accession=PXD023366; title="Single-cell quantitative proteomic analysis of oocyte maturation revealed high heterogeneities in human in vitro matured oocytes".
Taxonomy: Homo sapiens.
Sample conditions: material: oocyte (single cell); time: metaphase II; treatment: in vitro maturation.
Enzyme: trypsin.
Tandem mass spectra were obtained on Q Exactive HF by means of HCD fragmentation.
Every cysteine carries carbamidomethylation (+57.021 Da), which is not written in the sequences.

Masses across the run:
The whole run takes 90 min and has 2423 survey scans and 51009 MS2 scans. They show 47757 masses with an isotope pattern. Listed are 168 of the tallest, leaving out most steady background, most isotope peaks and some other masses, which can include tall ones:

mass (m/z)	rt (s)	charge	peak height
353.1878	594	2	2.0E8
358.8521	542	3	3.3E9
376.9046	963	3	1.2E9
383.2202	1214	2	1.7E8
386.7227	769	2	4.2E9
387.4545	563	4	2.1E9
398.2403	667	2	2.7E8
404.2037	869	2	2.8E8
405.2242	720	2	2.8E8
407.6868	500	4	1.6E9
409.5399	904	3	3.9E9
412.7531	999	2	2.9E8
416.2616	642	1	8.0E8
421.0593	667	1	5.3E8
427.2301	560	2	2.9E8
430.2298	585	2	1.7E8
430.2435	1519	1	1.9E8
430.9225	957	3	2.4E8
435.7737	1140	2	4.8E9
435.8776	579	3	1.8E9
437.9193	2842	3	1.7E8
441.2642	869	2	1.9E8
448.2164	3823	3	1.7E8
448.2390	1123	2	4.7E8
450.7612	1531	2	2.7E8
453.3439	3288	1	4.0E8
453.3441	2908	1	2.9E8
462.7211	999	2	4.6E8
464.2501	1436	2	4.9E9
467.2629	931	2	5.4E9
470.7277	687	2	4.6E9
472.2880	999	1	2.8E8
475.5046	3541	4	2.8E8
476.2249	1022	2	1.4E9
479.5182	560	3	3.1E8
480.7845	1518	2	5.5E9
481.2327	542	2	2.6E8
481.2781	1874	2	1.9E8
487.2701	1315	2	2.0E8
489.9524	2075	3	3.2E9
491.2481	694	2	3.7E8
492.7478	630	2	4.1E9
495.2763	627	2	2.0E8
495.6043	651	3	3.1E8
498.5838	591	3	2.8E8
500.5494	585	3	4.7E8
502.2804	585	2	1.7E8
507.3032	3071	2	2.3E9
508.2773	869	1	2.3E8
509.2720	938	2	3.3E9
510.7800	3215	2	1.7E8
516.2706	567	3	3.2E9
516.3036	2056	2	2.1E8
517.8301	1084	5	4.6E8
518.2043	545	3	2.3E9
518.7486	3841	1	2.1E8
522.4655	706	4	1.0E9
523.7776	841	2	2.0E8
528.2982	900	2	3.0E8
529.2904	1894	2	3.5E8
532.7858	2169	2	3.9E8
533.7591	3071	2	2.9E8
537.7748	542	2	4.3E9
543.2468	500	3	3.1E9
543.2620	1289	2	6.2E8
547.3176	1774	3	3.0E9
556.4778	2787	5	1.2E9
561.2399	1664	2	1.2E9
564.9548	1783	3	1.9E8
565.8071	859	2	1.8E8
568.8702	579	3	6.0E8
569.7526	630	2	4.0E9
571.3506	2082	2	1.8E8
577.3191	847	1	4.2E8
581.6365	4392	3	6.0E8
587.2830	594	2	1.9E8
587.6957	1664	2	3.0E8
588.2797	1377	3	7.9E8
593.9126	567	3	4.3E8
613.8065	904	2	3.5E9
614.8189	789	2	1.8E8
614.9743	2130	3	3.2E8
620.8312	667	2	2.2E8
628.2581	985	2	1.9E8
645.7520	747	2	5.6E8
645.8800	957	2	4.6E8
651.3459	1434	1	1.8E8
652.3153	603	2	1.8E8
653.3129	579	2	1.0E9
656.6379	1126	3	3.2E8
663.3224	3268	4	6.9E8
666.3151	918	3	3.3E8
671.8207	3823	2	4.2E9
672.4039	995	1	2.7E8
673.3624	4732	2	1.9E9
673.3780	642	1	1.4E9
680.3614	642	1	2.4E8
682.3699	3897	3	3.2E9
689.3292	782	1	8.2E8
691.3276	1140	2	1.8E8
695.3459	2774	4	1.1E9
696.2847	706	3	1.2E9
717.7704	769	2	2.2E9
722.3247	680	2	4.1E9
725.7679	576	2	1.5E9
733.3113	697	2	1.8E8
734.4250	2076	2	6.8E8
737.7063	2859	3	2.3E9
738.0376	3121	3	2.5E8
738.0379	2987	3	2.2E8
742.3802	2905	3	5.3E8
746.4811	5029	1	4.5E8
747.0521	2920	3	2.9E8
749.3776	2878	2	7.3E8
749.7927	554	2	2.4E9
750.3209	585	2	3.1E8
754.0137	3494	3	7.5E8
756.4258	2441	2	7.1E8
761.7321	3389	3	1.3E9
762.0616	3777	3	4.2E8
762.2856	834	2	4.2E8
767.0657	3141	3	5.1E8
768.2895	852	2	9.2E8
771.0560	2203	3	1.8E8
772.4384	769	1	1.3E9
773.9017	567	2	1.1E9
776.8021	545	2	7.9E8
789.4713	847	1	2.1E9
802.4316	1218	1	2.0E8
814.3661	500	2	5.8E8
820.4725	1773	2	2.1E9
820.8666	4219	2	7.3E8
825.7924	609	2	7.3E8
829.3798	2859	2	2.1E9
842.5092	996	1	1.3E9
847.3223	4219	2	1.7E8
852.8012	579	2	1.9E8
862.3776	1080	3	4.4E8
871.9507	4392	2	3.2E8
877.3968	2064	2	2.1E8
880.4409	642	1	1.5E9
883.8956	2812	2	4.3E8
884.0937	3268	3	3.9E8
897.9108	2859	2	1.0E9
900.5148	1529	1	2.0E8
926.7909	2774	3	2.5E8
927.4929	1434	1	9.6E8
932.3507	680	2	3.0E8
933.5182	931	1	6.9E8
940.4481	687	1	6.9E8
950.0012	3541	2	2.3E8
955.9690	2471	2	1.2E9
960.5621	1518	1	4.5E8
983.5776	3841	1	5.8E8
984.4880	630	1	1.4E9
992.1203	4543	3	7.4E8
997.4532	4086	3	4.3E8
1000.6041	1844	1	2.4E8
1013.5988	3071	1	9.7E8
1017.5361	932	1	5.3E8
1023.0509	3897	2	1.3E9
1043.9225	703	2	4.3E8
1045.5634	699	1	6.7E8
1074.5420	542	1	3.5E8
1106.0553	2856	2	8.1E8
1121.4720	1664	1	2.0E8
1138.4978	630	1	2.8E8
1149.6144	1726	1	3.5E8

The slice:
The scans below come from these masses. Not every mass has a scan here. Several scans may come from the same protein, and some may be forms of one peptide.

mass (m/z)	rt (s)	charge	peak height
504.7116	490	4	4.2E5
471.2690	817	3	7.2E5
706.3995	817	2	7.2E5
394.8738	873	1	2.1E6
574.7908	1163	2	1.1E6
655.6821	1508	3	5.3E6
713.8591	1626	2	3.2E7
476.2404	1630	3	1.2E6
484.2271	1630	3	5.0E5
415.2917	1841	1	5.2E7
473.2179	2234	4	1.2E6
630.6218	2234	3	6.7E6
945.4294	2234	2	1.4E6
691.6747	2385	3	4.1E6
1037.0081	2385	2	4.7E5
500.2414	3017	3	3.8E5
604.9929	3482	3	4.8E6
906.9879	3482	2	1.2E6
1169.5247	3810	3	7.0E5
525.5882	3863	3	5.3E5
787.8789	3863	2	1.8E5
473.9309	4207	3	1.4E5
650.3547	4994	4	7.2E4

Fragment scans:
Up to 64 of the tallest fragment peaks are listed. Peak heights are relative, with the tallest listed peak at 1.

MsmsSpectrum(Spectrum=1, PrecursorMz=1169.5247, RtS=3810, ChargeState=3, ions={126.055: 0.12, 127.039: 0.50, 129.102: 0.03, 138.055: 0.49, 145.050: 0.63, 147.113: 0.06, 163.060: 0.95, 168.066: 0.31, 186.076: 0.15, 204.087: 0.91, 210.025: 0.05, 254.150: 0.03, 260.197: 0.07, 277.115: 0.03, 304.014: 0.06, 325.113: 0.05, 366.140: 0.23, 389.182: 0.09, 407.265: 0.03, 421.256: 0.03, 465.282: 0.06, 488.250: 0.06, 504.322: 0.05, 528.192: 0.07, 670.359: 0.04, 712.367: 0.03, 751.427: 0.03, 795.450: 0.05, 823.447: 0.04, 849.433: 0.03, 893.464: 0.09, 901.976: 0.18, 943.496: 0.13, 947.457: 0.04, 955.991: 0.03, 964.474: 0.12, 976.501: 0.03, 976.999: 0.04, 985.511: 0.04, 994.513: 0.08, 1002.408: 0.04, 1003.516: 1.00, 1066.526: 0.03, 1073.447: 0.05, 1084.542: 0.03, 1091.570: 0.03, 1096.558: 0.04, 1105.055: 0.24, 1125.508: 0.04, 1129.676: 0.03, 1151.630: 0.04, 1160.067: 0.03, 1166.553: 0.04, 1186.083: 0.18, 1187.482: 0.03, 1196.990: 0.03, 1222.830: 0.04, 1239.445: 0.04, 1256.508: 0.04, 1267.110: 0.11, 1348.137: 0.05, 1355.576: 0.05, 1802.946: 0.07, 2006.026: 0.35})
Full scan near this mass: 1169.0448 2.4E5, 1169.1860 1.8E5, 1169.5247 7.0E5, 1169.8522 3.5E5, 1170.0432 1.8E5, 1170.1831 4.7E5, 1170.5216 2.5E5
Best hit: LSALDNLLNHSSMFLK, glycosylated (about 1703 Da of glycan, composition uncertain), taking the precursor as the M+1 isotope peak
Estimated confidence: probable, 90%
Source protein: Hypoxia up-regulated protein 1 (HYOU1, Q9Y4L1)
Annotation: y1-H2O (129.102), oxonium HexNAc fragment (138.055), y1 (147.113), oxonium HexNAc-2H2O (168.066), oxonium HexNAc-H2O (186.076), oxonium HexNAc (204.087), b3-H2O (254.150), y2 (260.197), oxonium HexHexNAc (366.140), y3 (407.265), oxonium Hex2HexNAc (528.192), y6 (712.367), b8-NH3 (823.447), y7 (849.433), Y0++ (901.976), Y1++ (1003.516), b10 (1091.570), Y2++ (1105.055), Y3++ (1186.083), Y4++ (1267.110), Y5++ (1348.137), Y0 (1802.946), Y1 (2006.026)

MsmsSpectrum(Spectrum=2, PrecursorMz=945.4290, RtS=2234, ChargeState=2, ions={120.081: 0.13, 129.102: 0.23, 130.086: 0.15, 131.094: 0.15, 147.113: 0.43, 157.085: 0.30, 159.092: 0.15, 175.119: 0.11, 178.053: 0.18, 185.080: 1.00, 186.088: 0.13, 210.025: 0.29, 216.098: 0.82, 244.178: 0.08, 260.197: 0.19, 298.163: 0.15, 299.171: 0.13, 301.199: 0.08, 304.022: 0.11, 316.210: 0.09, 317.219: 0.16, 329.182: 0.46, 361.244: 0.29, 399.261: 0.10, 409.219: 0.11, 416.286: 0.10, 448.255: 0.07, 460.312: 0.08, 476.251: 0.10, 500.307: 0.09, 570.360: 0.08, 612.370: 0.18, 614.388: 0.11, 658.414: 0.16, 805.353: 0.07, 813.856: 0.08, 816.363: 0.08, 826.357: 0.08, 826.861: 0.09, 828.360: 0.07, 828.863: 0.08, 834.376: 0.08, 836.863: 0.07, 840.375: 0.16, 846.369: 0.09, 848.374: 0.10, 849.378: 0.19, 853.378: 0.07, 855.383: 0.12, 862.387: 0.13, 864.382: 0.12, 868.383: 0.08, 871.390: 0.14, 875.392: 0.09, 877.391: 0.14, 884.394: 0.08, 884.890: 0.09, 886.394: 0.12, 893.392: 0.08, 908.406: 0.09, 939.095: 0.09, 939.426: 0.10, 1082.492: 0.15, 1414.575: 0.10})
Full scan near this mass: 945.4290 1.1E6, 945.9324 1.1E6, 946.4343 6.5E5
Best hit: SQIFSTASDNQPTVTIK with an iron(III) ion in place of three protons (+52.911 Da); the site is not settled
Estimated confidence: probable, 90%
Source protein: Endoplasmic reticulum chaperone BiP (HSPA5, P11021)
Annotation: Imm-F (120.081), y1-H2O (129.102), y1-NH3 (130.086), y1 (147.113), b2 (216.098), y2 (260.197), b3 (329.182), y3 (361.244), a4 (448.255), y4 (460.312), b4 (476.251), y6 (658.414), y16-NH3++ (893.392)

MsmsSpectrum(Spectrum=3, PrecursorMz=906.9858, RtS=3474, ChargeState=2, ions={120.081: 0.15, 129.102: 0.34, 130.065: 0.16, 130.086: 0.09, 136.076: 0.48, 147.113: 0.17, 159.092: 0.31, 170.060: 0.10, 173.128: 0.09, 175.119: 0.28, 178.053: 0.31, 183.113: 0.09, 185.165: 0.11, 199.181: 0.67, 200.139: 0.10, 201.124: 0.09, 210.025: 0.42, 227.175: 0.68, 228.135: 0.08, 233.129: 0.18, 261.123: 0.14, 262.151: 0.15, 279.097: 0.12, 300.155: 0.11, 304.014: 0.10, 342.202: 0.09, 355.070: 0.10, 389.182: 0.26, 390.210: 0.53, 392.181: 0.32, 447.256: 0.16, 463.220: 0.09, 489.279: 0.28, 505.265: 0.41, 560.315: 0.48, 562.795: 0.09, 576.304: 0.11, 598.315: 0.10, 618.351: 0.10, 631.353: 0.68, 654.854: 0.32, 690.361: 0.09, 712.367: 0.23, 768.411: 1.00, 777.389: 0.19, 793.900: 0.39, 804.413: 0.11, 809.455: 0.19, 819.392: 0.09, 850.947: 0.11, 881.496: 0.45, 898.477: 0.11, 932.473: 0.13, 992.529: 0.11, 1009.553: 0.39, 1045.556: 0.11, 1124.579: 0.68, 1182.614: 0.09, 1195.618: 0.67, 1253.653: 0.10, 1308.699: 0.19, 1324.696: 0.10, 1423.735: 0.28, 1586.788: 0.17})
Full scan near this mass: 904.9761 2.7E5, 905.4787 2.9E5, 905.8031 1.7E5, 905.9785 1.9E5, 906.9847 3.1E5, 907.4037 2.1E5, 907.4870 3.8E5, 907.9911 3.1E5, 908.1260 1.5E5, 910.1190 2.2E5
Best hit: LLYDLADQLHAAVGASR
Estimated confidence: secure, 99%
Source protein: Electron transfer flavoprotein subunit alpha, mitochondrial (ETFA, P13804)
Annotation: Imm-Y (136.076), y1 (175.119), a2 (199.181), b2 (227.175), int. AVG (228.135), y2 (262.151), int. YD (279.097), int. DLA (300.155), y4 (390.210), int. LYD (392.181), int. YDLA (463.220), y5 (489.279), b4 (505.265), y6 (560.315), y11++ (562.795), y12++ (598.315), b5 (618.351), y7 (631.353), y13++ (654.854), y14++ (712.367), y8 (768.411), y15++ (793.900), b7 (804.413), y9 (881.496), precursor-NH3++ (898.477), b8 (932.473), y10-NH3 (992.529), y10 (1009.553), b9 (1045.556), y11 (1124.579), b10 (1182.614), y12 (1195.618), b11 (1253.653), y13 (1308.699), b12 (1324.696), y15 (1586.788)

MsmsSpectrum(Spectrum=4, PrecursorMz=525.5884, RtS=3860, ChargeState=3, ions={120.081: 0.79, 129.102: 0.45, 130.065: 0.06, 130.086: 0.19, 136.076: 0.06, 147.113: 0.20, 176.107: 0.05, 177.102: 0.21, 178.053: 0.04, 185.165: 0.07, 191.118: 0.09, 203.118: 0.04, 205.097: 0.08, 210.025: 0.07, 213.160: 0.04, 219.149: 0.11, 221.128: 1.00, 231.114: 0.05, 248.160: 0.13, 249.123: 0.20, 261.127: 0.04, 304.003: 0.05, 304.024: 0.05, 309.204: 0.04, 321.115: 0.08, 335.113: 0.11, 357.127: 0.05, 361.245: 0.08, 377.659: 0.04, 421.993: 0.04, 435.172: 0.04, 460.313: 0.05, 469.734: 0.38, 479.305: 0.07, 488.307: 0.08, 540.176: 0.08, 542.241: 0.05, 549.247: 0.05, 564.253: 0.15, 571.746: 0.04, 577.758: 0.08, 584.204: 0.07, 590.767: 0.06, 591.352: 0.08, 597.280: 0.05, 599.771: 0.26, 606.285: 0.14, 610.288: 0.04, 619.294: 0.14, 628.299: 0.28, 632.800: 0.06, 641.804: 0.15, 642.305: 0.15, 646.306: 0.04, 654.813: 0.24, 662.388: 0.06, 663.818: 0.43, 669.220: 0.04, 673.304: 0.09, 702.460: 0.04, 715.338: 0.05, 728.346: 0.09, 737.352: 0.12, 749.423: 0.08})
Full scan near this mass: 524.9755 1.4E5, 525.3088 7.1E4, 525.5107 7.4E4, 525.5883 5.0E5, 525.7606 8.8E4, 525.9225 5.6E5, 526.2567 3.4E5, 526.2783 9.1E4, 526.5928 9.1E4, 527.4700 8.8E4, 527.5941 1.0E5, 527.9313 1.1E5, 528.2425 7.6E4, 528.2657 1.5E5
Best hit: TFAPEEISAMVLTK and a calcium ion in place of two protons (+37.947 Da), position not fixed by the fragments
Estimated confidence: probable, 90%
Source protein: Endoplasmic reticulum chaperone BiP (HSPA5, P11021)
Annotation: Imm-F (120.081), y1-H2O (129.102), y1-NH3 (130.086), y1 (147.113), int. VL-CO (185.165), int. VL (213.160), a2 (221.128), b2-H2O (231.114), y2 (248.160), b2 (249.123), y3 (361.245), y4 (460.313), y5 (591.352), y11-H2O++ (619.294), y11++ (628.299), y12-H2O++ (654.813), y6 (662.388), y12++ (663.818), y13-H2O++ (728.346), y13++ (737.352), y7 (749.423)

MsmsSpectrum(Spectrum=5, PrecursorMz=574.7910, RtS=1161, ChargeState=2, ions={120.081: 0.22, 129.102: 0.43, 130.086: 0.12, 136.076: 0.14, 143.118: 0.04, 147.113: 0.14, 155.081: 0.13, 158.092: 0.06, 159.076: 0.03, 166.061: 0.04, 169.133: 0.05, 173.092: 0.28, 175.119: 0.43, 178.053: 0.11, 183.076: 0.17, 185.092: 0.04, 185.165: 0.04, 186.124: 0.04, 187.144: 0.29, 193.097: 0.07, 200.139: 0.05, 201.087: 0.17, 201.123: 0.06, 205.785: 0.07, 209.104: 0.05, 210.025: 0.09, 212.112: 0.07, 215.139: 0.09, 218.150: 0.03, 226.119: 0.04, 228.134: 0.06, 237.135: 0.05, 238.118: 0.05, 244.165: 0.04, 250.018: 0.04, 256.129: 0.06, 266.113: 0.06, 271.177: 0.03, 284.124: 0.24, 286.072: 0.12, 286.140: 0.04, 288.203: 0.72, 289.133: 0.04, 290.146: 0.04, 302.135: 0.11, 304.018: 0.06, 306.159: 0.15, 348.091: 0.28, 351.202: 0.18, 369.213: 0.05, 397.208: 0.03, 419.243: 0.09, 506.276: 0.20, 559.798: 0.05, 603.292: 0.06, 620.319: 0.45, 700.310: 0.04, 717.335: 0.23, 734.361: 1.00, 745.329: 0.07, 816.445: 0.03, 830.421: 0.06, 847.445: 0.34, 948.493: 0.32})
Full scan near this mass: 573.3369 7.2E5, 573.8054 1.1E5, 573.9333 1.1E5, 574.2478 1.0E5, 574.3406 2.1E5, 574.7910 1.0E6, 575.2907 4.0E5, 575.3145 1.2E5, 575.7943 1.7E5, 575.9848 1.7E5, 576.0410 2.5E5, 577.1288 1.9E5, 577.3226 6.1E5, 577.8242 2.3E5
Best hit: EATLNNSLMR
Estimated confidence: secure, 99%
Source protein: Kinesin-like protein KIF13B (KIF13B, Q9NQT8)
Annotation: y1-NH3 (158.092), a2 (173.092), y1 (175.119), b2-H2O (183.076), int. TL-CO (187.144), int. LN-CO (200.139), b2 (201.087), int. SL (201.123), int. TL (215.139), int. LN (228.134), b3-H2O (284.124), y2-NH3 (289.133), b3 (302.135), y2 (306.159), b4-H2O (397.208), y3 (419.243), y4 (506.276), y5-NH3 (603.292), y5 (620.319), y6-NH3 (717.335), y6 (734.361), y7-NH3 (830.421), y7 (847.445), y8 (948.493)

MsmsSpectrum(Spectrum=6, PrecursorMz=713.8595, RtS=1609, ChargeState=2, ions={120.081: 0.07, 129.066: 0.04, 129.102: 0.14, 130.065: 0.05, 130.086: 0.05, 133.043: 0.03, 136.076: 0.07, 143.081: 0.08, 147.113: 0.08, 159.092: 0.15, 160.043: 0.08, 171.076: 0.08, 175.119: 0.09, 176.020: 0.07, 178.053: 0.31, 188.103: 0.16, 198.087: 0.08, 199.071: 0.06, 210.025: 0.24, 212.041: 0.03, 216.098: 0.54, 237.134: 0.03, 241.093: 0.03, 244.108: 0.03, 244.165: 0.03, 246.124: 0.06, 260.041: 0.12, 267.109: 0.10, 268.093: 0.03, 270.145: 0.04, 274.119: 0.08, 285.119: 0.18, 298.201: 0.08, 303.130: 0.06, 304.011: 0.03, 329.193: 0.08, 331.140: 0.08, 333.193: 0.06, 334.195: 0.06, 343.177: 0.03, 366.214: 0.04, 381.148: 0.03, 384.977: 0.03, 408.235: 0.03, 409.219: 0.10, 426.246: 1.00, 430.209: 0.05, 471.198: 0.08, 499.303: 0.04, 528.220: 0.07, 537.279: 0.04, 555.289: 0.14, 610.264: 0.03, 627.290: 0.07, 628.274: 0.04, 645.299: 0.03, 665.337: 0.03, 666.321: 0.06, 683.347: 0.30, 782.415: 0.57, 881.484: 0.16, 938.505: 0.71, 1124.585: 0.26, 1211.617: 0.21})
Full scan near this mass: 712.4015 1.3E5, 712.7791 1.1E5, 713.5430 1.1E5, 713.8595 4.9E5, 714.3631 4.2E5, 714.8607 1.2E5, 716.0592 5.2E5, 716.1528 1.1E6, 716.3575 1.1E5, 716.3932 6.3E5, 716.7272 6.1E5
Best hit: NTSWGVVQEPPGR
Estimated confidence: secure, 99%
Source protein: Transducin-like enhancer protein 6 (TLE6, Q9H808)
Annotation: Imm-W (159.092), y1 (175.119), a2 (188.103), b2-H2O (198.087), b2-NH3 (199.071), b2 (216.098), int. WG (244.108), int. SW-CO (246.124), int. SW (274.119), b3-H2O (285.119), b3 (303.130), y3 (329.193), int. SWG (331.140), int. WGV (343.177), y4-H2O (408.235), y4-NH3 (409.219), y4 (426.246), int. SWGV (430.209), b4-H2O (471.198), b5-H2O (528.220), y5-H2O (537.279), y5 (555.289), b6-H2O (627.290), b6-NH3 (628.274), b6 (645.299), y6-H2O (665.337), y6-NH3 (666.321), y6 (683.347), y7 (782.415), y8 (881.484), y9 (938.505), y10 (1124.585), y11 (1211.617)

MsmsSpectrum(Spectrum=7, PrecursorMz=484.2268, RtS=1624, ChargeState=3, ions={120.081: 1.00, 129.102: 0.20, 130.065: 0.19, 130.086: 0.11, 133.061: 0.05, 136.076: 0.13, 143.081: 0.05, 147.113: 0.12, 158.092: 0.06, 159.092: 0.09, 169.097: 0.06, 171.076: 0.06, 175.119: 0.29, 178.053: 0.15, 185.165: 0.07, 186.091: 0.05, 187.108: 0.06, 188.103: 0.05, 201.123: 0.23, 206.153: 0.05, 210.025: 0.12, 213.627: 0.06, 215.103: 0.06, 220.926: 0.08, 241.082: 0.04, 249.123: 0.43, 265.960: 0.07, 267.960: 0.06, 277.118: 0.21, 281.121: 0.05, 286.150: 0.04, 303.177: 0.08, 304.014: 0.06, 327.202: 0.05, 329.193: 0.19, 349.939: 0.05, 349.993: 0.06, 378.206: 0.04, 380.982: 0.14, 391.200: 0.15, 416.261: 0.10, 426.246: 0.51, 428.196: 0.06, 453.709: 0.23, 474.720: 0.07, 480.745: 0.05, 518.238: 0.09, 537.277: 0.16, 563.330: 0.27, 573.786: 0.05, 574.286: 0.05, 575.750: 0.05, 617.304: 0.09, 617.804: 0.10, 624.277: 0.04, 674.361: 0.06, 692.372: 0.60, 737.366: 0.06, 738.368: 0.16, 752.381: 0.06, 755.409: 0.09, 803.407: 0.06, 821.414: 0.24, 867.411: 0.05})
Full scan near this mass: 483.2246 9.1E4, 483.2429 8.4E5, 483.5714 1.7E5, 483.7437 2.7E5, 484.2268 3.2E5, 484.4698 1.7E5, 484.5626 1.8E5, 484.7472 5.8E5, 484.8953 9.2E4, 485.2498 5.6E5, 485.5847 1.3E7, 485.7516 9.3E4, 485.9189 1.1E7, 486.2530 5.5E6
Best hit: NTSWGVVQEPPGR, carrying an aluminium ion in place of three protons (+23.958 Da) at an undetermined site
Estimated confidence: outside chance, 30%
Source protein: Transducin-like enhancer protein 6 (TLE6, Q9H808), if the peptide is right
Annotation: y1-NH3 (158.092), Imm-W (159.092), y1 (175.119), a2 (188.103), y4++ (213.627), y5-H2O++ (281.121), y3 (329.193), y4 (426.246)

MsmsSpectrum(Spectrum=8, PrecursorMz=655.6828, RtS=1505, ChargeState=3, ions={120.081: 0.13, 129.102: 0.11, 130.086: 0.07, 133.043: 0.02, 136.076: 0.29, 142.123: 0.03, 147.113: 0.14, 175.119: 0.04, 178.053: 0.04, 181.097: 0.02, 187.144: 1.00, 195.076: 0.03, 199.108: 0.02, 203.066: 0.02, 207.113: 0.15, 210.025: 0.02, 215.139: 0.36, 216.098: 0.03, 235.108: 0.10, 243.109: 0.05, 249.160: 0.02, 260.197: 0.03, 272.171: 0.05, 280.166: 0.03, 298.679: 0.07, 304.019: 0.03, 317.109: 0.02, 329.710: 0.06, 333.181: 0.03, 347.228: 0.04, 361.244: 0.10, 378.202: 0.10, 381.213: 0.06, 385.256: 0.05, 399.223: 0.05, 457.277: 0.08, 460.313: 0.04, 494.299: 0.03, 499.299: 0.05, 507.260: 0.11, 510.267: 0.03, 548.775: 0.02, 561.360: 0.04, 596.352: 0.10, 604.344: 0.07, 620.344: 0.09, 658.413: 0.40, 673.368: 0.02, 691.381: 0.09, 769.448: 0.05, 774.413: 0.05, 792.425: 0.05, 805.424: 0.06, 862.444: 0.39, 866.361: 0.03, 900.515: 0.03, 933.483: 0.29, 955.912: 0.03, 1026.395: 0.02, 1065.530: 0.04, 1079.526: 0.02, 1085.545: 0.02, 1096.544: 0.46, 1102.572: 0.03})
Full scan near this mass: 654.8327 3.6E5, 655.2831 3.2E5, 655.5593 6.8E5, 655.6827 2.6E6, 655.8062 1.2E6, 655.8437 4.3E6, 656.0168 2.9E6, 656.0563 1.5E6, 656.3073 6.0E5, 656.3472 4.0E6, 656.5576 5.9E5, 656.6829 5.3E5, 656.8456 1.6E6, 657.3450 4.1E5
Compared with scan 2, this peptide measures about 75.18 Da heavier. Recurring here: scan 2's y1, y2, y3, y4 and y6.
Best hit: KSQIFSTASDNQPTVTIK
Estimated confidence: secure, 99%
Source protein: Endoplasmic reticulum chaperone BiP (HSPA5, P11021)
Annotation: Imm-F (120.081), y1-H2O (129.102), y1-NH3 (130.086), y1 (147.113), b2-NH3 (199.108), y2 (260.197), int. SDN (317.109), y6++ (329.710), y3 (361.244), int. PTVT (399.223), b4 (457.277), y4 (460.313), y5 (561.360), b5 (604.344), y6 (658.413), b6-H2O (673.368), b6 (691.381), y7-NH3 (769.448), b7-H2O (774.413), b7 (792.425), y8 (900.515), b10 (1065.530), y10-NH3 (1085.545), y10 (1102.572)

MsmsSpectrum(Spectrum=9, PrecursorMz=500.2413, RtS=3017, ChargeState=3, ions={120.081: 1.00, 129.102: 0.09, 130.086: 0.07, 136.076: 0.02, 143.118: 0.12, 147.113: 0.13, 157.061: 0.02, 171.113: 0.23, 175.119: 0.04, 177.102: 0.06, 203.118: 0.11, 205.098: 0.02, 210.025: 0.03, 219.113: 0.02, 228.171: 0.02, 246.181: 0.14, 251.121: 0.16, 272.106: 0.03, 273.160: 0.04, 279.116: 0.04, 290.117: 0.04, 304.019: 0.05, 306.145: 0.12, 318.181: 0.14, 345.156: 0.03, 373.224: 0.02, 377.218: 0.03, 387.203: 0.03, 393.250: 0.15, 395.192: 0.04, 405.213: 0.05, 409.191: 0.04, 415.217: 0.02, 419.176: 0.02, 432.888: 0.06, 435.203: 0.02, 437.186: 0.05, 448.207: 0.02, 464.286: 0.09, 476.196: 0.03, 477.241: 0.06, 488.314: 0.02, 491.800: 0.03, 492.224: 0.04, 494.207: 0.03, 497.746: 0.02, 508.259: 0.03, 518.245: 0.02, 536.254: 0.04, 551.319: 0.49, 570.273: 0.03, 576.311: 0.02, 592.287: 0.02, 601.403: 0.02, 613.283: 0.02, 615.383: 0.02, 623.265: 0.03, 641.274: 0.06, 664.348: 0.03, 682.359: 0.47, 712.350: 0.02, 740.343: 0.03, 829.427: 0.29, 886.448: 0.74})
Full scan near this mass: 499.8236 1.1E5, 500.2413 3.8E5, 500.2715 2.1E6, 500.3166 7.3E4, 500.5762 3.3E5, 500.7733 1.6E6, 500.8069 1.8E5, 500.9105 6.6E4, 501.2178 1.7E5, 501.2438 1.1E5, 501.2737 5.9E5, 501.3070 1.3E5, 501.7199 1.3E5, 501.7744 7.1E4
Best hit: SDIDEIVLVGGSTR, carrying a calcium ion in place of two protons (+37.947 Da) at an undetermined site
Estimated confidence: outside chance, 25%
Source protein: Endoplasmic reticulum chaperone BiP (HSPA5, P11021), if the peptide is right
Annotation: y1 (175.119), y11+++ (395.192), y12+++ (432.888), y5 (477.241), y6 (576.311), y11++ (592.287)

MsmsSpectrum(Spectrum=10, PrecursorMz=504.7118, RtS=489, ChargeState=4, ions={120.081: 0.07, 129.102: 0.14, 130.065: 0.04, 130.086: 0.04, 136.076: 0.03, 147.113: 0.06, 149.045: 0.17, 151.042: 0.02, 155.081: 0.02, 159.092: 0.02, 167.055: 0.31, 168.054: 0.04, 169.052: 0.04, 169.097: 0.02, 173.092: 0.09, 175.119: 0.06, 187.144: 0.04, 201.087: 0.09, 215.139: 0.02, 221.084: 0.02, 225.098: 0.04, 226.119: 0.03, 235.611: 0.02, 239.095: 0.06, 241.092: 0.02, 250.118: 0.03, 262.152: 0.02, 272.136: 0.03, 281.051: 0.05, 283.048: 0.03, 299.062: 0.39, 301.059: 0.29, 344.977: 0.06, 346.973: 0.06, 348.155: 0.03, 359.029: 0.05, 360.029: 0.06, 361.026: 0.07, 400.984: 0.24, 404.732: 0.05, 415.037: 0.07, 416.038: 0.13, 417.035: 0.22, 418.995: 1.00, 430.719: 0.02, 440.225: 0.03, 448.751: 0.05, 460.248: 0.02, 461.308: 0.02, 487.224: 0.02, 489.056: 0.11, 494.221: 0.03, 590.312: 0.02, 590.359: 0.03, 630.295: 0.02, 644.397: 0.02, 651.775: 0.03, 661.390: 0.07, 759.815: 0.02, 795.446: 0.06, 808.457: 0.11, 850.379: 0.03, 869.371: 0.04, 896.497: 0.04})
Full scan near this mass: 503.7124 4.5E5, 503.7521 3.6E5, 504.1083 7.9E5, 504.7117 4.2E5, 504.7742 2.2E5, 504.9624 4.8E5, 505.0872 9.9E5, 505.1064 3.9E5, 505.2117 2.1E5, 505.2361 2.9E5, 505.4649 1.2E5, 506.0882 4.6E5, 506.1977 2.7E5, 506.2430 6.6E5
Best hit: HSSWSEGEEHGYSSGHSR
Estimated confidence: probable, 90%
Source protein: Filaggrin-2 (FLG2, Q5D862), a common contaminant
Annotation: Imm-Y (136.076), Imm-W (159.092), y1 (175.119), b2 (225.098), y2 (262.152), y5++ (272.136), y9++ (494.221), y6 (630.295), y12++ (651.775), y14++ (759.815), y8 (850.379)

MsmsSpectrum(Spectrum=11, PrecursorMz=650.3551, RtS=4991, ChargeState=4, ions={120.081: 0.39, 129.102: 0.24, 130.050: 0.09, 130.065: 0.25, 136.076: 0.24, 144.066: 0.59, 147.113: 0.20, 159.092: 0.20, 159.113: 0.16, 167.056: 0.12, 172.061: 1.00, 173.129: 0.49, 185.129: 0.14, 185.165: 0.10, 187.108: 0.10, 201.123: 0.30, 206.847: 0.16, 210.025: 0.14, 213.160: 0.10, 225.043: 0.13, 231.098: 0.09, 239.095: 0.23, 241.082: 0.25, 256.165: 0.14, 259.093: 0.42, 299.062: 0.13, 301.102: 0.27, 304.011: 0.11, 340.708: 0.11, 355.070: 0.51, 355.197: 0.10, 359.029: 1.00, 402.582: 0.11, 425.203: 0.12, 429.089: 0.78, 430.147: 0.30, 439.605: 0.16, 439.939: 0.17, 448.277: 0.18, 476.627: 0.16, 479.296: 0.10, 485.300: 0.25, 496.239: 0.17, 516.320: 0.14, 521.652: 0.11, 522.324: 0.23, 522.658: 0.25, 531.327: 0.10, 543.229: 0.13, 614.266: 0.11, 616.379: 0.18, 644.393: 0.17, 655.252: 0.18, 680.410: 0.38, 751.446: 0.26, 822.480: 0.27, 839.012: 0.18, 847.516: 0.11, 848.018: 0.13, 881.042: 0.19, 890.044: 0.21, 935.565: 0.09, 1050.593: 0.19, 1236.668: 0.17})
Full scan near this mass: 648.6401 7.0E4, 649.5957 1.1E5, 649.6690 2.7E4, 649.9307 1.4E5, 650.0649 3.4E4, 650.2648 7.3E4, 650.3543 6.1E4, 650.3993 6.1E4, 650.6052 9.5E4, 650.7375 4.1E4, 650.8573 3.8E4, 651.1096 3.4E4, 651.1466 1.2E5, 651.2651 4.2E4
Best hit: SLLTGGYNLASVSVWDLAAPSLHVK
Estimated confidence: probable, 90%
Source protein: Transducin-like enhancer protein 6 (TLE6, Q9H808)
Annotation: y1-H2O (129.102), Imm-Y (136.076), y1 (147.113), Imm-W (159.092), a2 (173.129), b2 (201.123), int. LAA (256.165), y6++ (340.708), y4-NH3 (479.296), y6 (680.410), y7 (751.446), y8 (822.480), y9 (935.565), y10 (1050.593), y11 (1236.668)

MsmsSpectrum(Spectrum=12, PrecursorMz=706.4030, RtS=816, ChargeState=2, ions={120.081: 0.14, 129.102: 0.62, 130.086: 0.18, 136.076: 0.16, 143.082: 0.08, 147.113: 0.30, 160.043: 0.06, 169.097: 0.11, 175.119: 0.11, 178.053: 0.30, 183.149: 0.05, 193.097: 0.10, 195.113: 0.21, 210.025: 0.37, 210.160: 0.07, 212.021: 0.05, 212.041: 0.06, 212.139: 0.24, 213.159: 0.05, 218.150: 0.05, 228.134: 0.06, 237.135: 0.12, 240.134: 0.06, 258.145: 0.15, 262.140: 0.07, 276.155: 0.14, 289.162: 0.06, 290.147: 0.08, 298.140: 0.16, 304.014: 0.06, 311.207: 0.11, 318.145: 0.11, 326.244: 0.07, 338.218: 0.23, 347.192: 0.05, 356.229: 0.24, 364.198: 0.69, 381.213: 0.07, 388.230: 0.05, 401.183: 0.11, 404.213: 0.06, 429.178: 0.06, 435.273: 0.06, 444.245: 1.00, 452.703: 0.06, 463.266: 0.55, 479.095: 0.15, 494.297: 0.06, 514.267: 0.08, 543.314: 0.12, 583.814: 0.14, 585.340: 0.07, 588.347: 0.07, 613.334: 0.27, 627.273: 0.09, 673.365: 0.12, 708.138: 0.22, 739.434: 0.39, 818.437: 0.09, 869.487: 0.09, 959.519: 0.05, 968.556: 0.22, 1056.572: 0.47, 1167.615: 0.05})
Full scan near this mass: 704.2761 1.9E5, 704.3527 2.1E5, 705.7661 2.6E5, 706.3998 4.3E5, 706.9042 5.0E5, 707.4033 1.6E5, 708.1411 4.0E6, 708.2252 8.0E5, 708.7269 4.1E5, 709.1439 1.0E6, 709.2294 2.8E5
Best hit: KVQPGYPVVPAEK
Estimated confidence: secure, 99%
Source protein: A-kinase anchor protein 1, mitochondrial (AKAP1, Q92667)
Annotation: y1-H2O (129.102), y1-NH3 (130.086), Imm-Y (136.076), y1 (147.113), int. PA (169.097), b2-H2O (210.160), int. VQ (228.134), y2-H2O (258.145), y2 (276.155), int. PAE (298.140), int. PGY (318.145), b3-H2O (338.218), y3 (347.192), b3 (356.229), b4-H2O (435.273), y4 (444.245), int. PGYPV (514.267), y5 (543.314), y11-H2O++ (583.814), int. PGYPVV (613.334), b6 (673.365), y7 (739.434), b8 (869.487), y9 (959.519), b9 (968.556), y10 (1056.572)

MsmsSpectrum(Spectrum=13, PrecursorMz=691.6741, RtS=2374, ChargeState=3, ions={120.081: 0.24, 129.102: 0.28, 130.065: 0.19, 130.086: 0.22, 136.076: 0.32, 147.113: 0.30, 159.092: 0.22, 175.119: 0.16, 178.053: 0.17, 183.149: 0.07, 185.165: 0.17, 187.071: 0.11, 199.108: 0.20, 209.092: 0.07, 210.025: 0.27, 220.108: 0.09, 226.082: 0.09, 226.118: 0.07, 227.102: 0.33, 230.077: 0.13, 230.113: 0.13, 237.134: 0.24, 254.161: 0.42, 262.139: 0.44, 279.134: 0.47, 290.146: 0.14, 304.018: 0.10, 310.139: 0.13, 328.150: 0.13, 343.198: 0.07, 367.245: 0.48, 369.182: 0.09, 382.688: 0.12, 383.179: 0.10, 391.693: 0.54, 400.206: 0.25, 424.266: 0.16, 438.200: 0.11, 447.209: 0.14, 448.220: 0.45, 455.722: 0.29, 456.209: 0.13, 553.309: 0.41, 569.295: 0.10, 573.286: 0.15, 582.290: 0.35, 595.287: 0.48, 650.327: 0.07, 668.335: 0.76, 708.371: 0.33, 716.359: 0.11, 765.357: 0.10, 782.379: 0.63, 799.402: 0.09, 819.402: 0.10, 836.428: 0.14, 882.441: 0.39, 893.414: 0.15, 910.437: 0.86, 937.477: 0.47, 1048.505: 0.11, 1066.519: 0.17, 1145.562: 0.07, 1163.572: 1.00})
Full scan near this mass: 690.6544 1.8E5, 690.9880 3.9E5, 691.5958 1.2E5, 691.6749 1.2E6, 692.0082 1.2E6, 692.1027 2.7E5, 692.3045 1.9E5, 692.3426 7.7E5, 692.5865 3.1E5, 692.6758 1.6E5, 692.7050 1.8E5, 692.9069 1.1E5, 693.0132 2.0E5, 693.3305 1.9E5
Best hit: RPLGEDNQPETQLFWDK
Estimated confidence: secure, 99%
Source protein: Transducin-like enhancer protein 6 (TLE6, Q9H808)
Annotation: Imm-F (120.081), y1-H2O (129.102), y1-NH3 (130.086), y1 (147.113), Imm-W (159.092), b3-H2O++ (175.119), int. GE (187.071), int. PE-CO (199.108), int. PE-H2O (209.092), int. QP (226.118), int. PE (227.102), int. DN (230.077), int. TQ (230.113), b2-NH3 (237.134), b2 (254.161), y2 (262.139), int. PET-H2O (310.139), int. PET (328.150), int. TQL (343.198), b3 (367.245), b7-H2O++ (382.688), b7-NH3++ (383.179), b7++ (391.693), b4 (424.266), b8-NH3++ (447.209), y3 (448.220), b8++ (455.722), int. QPET (456.209), b5 (553.309), int. PETQL (569.295), y9-H2O++ (573.286), y9++ (582.290), y4 (595.287), b6-H2O (650.327), b6 (668.335), y5 (708.371), int. PETQLF (716.359), b7-NH3 (765.357), b7 (782.379), y6-NH3 (819.402), y6 (836.428), a8 (882.441), b8-NH3 (893.414), b8 (910.437), y7 (937.477), y8-H2O (1048.505), y8 (1066.519), y9-H2O (1145.562), y9 (1163.572)

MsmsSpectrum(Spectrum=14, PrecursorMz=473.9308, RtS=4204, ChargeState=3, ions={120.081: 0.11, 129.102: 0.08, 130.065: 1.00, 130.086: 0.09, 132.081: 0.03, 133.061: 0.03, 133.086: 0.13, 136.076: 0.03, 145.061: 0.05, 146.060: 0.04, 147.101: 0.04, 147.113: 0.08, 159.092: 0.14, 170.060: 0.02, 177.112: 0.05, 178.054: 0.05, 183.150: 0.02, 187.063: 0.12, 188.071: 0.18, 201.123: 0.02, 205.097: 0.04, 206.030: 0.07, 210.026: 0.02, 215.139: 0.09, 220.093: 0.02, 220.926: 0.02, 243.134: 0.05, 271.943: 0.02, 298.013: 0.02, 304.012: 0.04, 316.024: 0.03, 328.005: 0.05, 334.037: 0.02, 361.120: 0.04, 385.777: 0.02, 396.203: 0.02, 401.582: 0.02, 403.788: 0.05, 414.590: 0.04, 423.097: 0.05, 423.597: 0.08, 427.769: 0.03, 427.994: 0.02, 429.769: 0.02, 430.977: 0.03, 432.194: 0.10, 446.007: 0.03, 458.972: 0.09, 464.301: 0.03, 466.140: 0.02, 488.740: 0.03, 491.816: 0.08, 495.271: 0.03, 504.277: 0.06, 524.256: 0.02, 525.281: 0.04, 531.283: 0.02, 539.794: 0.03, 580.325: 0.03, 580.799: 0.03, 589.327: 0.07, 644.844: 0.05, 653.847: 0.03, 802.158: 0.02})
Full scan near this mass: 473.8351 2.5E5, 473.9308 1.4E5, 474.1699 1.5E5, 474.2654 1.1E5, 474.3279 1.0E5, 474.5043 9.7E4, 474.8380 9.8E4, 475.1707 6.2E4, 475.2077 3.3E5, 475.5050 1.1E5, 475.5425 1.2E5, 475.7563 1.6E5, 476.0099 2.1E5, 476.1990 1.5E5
Best hit: LEVAPISDIIAIK, carrying a calcium ion in place of two protons (+37.947 Da) at an undetermined site
Estimated confidence: uncertain, 40%
Source protein: Electron transfer flavoprotein subunit alpha, mitochondrial (ETFA, P13804), if the peptide is right
Annotation: y1-H2O (129.102), y1-NH3 (130.086), y1 (147.113), a2 (215.139), b2 (243.134), y9-H2O++ (495.271), y9++ (504.277), y10-NH3++ (531.283), y10++ (539.794), y11-H2O++ (580.325), y11++ (589.327), y12-H2O++ (644.844), y12++ (653.847)

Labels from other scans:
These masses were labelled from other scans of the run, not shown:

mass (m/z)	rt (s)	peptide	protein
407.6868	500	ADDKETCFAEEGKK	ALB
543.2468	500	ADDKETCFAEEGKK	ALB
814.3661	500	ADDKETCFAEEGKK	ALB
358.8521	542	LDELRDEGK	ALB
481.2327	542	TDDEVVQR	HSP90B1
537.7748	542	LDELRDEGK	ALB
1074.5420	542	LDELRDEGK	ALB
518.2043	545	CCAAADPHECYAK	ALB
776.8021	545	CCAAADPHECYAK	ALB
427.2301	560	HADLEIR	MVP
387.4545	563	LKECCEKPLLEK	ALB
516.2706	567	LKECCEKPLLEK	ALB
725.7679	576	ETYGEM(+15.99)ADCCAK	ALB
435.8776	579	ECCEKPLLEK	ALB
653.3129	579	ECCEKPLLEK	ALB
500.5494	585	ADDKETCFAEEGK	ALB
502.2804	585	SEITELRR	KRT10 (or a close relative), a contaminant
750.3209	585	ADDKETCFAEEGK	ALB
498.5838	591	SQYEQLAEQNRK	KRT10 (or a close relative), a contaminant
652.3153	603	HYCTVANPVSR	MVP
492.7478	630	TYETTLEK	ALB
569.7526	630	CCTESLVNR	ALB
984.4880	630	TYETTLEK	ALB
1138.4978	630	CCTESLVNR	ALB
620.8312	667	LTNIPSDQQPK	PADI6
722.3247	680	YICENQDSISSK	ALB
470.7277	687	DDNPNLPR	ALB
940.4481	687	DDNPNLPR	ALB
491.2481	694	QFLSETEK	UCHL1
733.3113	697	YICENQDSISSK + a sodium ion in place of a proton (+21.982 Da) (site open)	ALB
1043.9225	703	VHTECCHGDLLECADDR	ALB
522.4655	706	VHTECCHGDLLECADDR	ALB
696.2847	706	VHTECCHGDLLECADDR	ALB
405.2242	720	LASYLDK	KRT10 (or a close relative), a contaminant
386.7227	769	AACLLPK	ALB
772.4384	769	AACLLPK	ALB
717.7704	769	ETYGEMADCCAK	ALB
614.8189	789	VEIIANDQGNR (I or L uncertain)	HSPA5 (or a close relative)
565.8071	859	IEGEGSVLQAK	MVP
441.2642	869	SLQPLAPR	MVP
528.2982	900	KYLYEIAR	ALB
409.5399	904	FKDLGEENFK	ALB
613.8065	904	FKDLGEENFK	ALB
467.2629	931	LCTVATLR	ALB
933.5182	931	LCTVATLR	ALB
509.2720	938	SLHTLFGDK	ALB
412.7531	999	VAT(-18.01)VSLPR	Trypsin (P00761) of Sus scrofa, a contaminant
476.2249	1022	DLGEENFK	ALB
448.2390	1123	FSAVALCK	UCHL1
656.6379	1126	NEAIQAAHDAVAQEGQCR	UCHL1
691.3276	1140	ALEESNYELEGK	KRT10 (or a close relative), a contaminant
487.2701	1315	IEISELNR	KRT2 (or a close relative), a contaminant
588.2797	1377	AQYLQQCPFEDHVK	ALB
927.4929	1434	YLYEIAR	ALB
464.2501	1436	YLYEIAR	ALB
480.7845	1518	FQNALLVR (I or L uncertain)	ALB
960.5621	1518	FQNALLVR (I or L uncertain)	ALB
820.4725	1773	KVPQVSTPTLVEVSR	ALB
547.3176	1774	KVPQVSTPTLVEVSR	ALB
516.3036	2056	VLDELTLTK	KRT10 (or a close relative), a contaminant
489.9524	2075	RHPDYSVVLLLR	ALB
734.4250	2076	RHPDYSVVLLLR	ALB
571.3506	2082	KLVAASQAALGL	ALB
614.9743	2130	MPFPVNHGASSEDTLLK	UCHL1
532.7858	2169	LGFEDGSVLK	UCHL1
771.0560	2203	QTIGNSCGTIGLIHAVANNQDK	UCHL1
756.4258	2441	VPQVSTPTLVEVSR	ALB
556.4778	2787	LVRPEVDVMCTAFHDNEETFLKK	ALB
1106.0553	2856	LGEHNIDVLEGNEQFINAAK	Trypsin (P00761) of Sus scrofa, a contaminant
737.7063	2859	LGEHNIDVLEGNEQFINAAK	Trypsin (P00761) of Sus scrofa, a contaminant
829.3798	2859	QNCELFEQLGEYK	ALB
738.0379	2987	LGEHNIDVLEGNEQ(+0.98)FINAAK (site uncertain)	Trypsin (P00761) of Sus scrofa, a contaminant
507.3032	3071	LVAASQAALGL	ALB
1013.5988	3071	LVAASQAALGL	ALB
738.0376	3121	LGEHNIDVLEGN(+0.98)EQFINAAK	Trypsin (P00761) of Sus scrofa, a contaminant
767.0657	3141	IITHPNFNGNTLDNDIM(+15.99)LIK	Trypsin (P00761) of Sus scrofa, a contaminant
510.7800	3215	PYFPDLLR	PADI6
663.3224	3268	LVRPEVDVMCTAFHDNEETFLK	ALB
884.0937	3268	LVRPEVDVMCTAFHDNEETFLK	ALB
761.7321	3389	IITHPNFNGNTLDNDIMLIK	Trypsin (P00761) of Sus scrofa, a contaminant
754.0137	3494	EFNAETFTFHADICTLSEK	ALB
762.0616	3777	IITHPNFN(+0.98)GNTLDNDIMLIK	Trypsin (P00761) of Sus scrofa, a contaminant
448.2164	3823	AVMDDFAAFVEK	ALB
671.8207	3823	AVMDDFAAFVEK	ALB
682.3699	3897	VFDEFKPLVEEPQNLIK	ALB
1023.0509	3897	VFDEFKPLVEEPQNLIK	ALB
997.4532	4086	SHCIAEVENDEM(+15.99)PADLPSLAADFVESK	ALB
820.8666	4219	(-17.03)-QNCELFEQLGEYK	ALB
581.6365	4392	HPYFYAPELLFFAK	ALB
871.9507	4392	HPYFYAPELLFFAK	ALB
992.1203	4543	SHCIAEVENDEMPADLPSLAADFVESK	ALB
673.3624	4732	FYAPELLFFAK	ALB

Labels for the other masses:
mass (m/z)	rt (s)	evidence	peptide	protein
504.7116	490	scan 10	HSSWSEGEEHGYSSGHSR	FLG2, a contaminant
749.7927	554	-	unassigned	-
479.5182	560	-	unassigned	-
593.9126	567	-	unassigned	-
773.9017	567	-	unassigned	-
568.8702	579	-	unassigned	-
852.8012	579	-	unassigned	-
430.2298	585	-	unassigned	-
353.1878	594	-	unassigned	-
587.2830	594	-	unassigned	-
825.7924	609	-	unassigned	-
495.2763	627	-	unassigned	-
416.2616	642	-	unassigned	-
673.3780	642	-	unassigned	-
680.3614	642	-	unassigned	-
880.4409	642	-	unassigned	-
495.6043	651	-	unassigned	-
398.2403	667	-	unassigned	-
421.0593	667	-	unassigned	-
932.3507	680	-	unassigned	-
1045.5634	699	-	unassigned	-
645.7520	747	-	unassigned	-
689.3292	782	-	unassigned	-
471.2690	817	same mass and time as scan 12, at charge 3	KVQPGYPVVPAEK	AKAP1
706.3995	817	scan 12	KVQPGYPVVPAEK	AKAP1
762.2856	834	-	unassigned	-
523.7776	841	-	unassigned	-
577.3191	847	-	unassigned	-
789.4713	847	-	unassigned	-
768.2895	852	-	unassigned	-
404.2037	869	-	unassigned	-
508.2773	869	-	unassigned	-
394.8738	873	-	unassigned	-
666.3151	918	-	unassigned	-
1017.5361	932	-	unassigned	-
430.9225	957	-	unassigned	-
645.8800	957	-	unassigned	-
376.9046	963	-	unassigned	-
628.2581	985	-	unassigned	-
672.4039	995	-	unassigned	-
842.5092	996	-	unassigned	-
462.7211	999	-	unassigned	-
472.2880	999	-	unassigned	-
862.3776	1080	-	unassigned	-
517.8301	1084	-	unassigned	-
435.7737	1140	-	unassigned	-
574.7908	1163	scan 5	EATLNNSLMR	KIF13B
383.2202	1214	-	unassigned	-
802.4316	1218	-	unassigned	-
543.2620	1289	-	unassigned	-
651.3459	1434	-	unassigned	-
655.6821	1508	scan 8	KSQIFSTASDNQPTVTIK	HSPA5
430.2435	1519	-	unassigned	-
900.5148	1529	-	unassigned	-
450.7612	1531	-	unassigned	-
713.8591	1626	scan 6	NTSWGVVQEPPGR	TLE6
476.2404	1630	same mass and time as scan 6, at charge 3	NTSWGVVQEPPGR	TLE6
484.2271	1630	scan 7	NTSWGVVQEPPGR with an aluminium ion in place of three protons (+23.958 Da) (unlocalised) (only a guess)	TLE6, if the peptide is right
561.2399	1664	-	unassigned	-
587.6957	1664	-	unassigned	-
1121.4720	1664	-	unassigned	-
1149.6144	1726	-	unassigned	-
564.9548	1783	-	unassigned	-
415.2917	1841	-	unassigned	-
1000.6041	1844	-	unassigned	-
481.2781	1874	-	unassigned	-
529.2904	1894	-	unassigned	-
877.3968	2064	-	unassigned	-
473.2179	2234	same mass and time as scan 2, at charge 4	SQIFSTASDNQPTVTIK plus an iron(III) ion in place of three protons (+52.911 Da), site not determined	HSPA5
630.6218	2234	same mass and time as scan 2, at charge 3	SQIFSTASDNQPTVTIK and an iron(III) ion in place of three protons (+52.911 Da), position not fixed by the fragments	HSPA5
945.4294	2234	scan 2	SQIFSTASDNQPTVTIK with an iron(III) ion in place of three protons (+52.911 Da) (unlocalised)	HSPA5
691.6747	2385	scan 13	RPLGEDNQPETQLFWDK	TLE6
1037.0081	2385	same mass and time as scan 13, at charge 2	RPLGEDNQPETQLFWDK	TLE6
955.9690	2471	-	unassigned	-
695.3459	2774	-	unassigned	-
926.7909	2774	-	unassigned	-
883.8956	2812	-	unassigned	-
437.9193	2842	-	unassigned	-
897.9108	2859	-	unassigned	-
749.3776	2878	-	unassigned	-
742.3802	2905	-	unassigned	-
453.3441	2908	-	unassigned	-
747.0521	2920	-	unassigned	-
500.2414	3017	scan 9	SDIDEIVLVGGSTR and a calcium ion in place of two protons (+37.947 Da), position not fixed by the fragments (only a guess)	HSPA5, if the peptide is right
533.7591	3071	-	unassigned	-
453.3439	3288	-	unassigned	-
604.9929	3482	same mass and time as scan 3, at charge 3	LLYDLADQLHAAVGASR	ETFA
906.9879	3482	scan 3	LLYDLADQLHAAVGASR	ETFA
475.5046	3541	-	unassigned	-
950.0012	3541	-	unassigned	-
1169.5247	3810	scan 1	LSALDNLLNHSSMFLK with an N-glycan of about 1703 Da, composition not settled, taking the precursor as the M+1 isotope peak	HYOU1
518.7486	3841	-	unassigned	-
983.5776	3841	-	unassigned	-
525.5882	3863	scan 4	TFAPEEISAMVLTK and a calcium ion in place of two protons (+37.947 Da), position not fixed by the fragments	HSPA5
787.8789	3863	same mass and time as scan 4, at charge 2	TFAPEEISAMVLTK, carrying a calcium ion in place of two protons (+37.947 Da) at an undetermined site	HSPA5
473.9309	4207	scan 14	LEVAPISDIIAIK, carrying a calcium ion in place of two protons (+37.947 Da) at an undetermined site (only a guess)	ETFA, if the peptide is right
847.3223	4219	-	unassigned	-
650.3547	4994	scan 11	SLLTGGYNLASVSVWDLAAPSLHVK	TLE6
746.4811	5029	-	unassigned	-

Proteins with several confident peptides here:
- Scans 2, 4 and 8: 3 peptides of Endoplasmic reticulum chaperone BiP (HSPA5, P11021). These scans cover residues 139-152 and 447-464 of its 654 residues. Scan 9 may belong here too.
- Scans 6, 11 and 13: 3 peptides of Transducin-like enhancer protein 6 (TLE6, Q9H808). These scans cover residues 134-150, 227-239 and 348-372 of its 572 residues. Scan 7 may belong here too.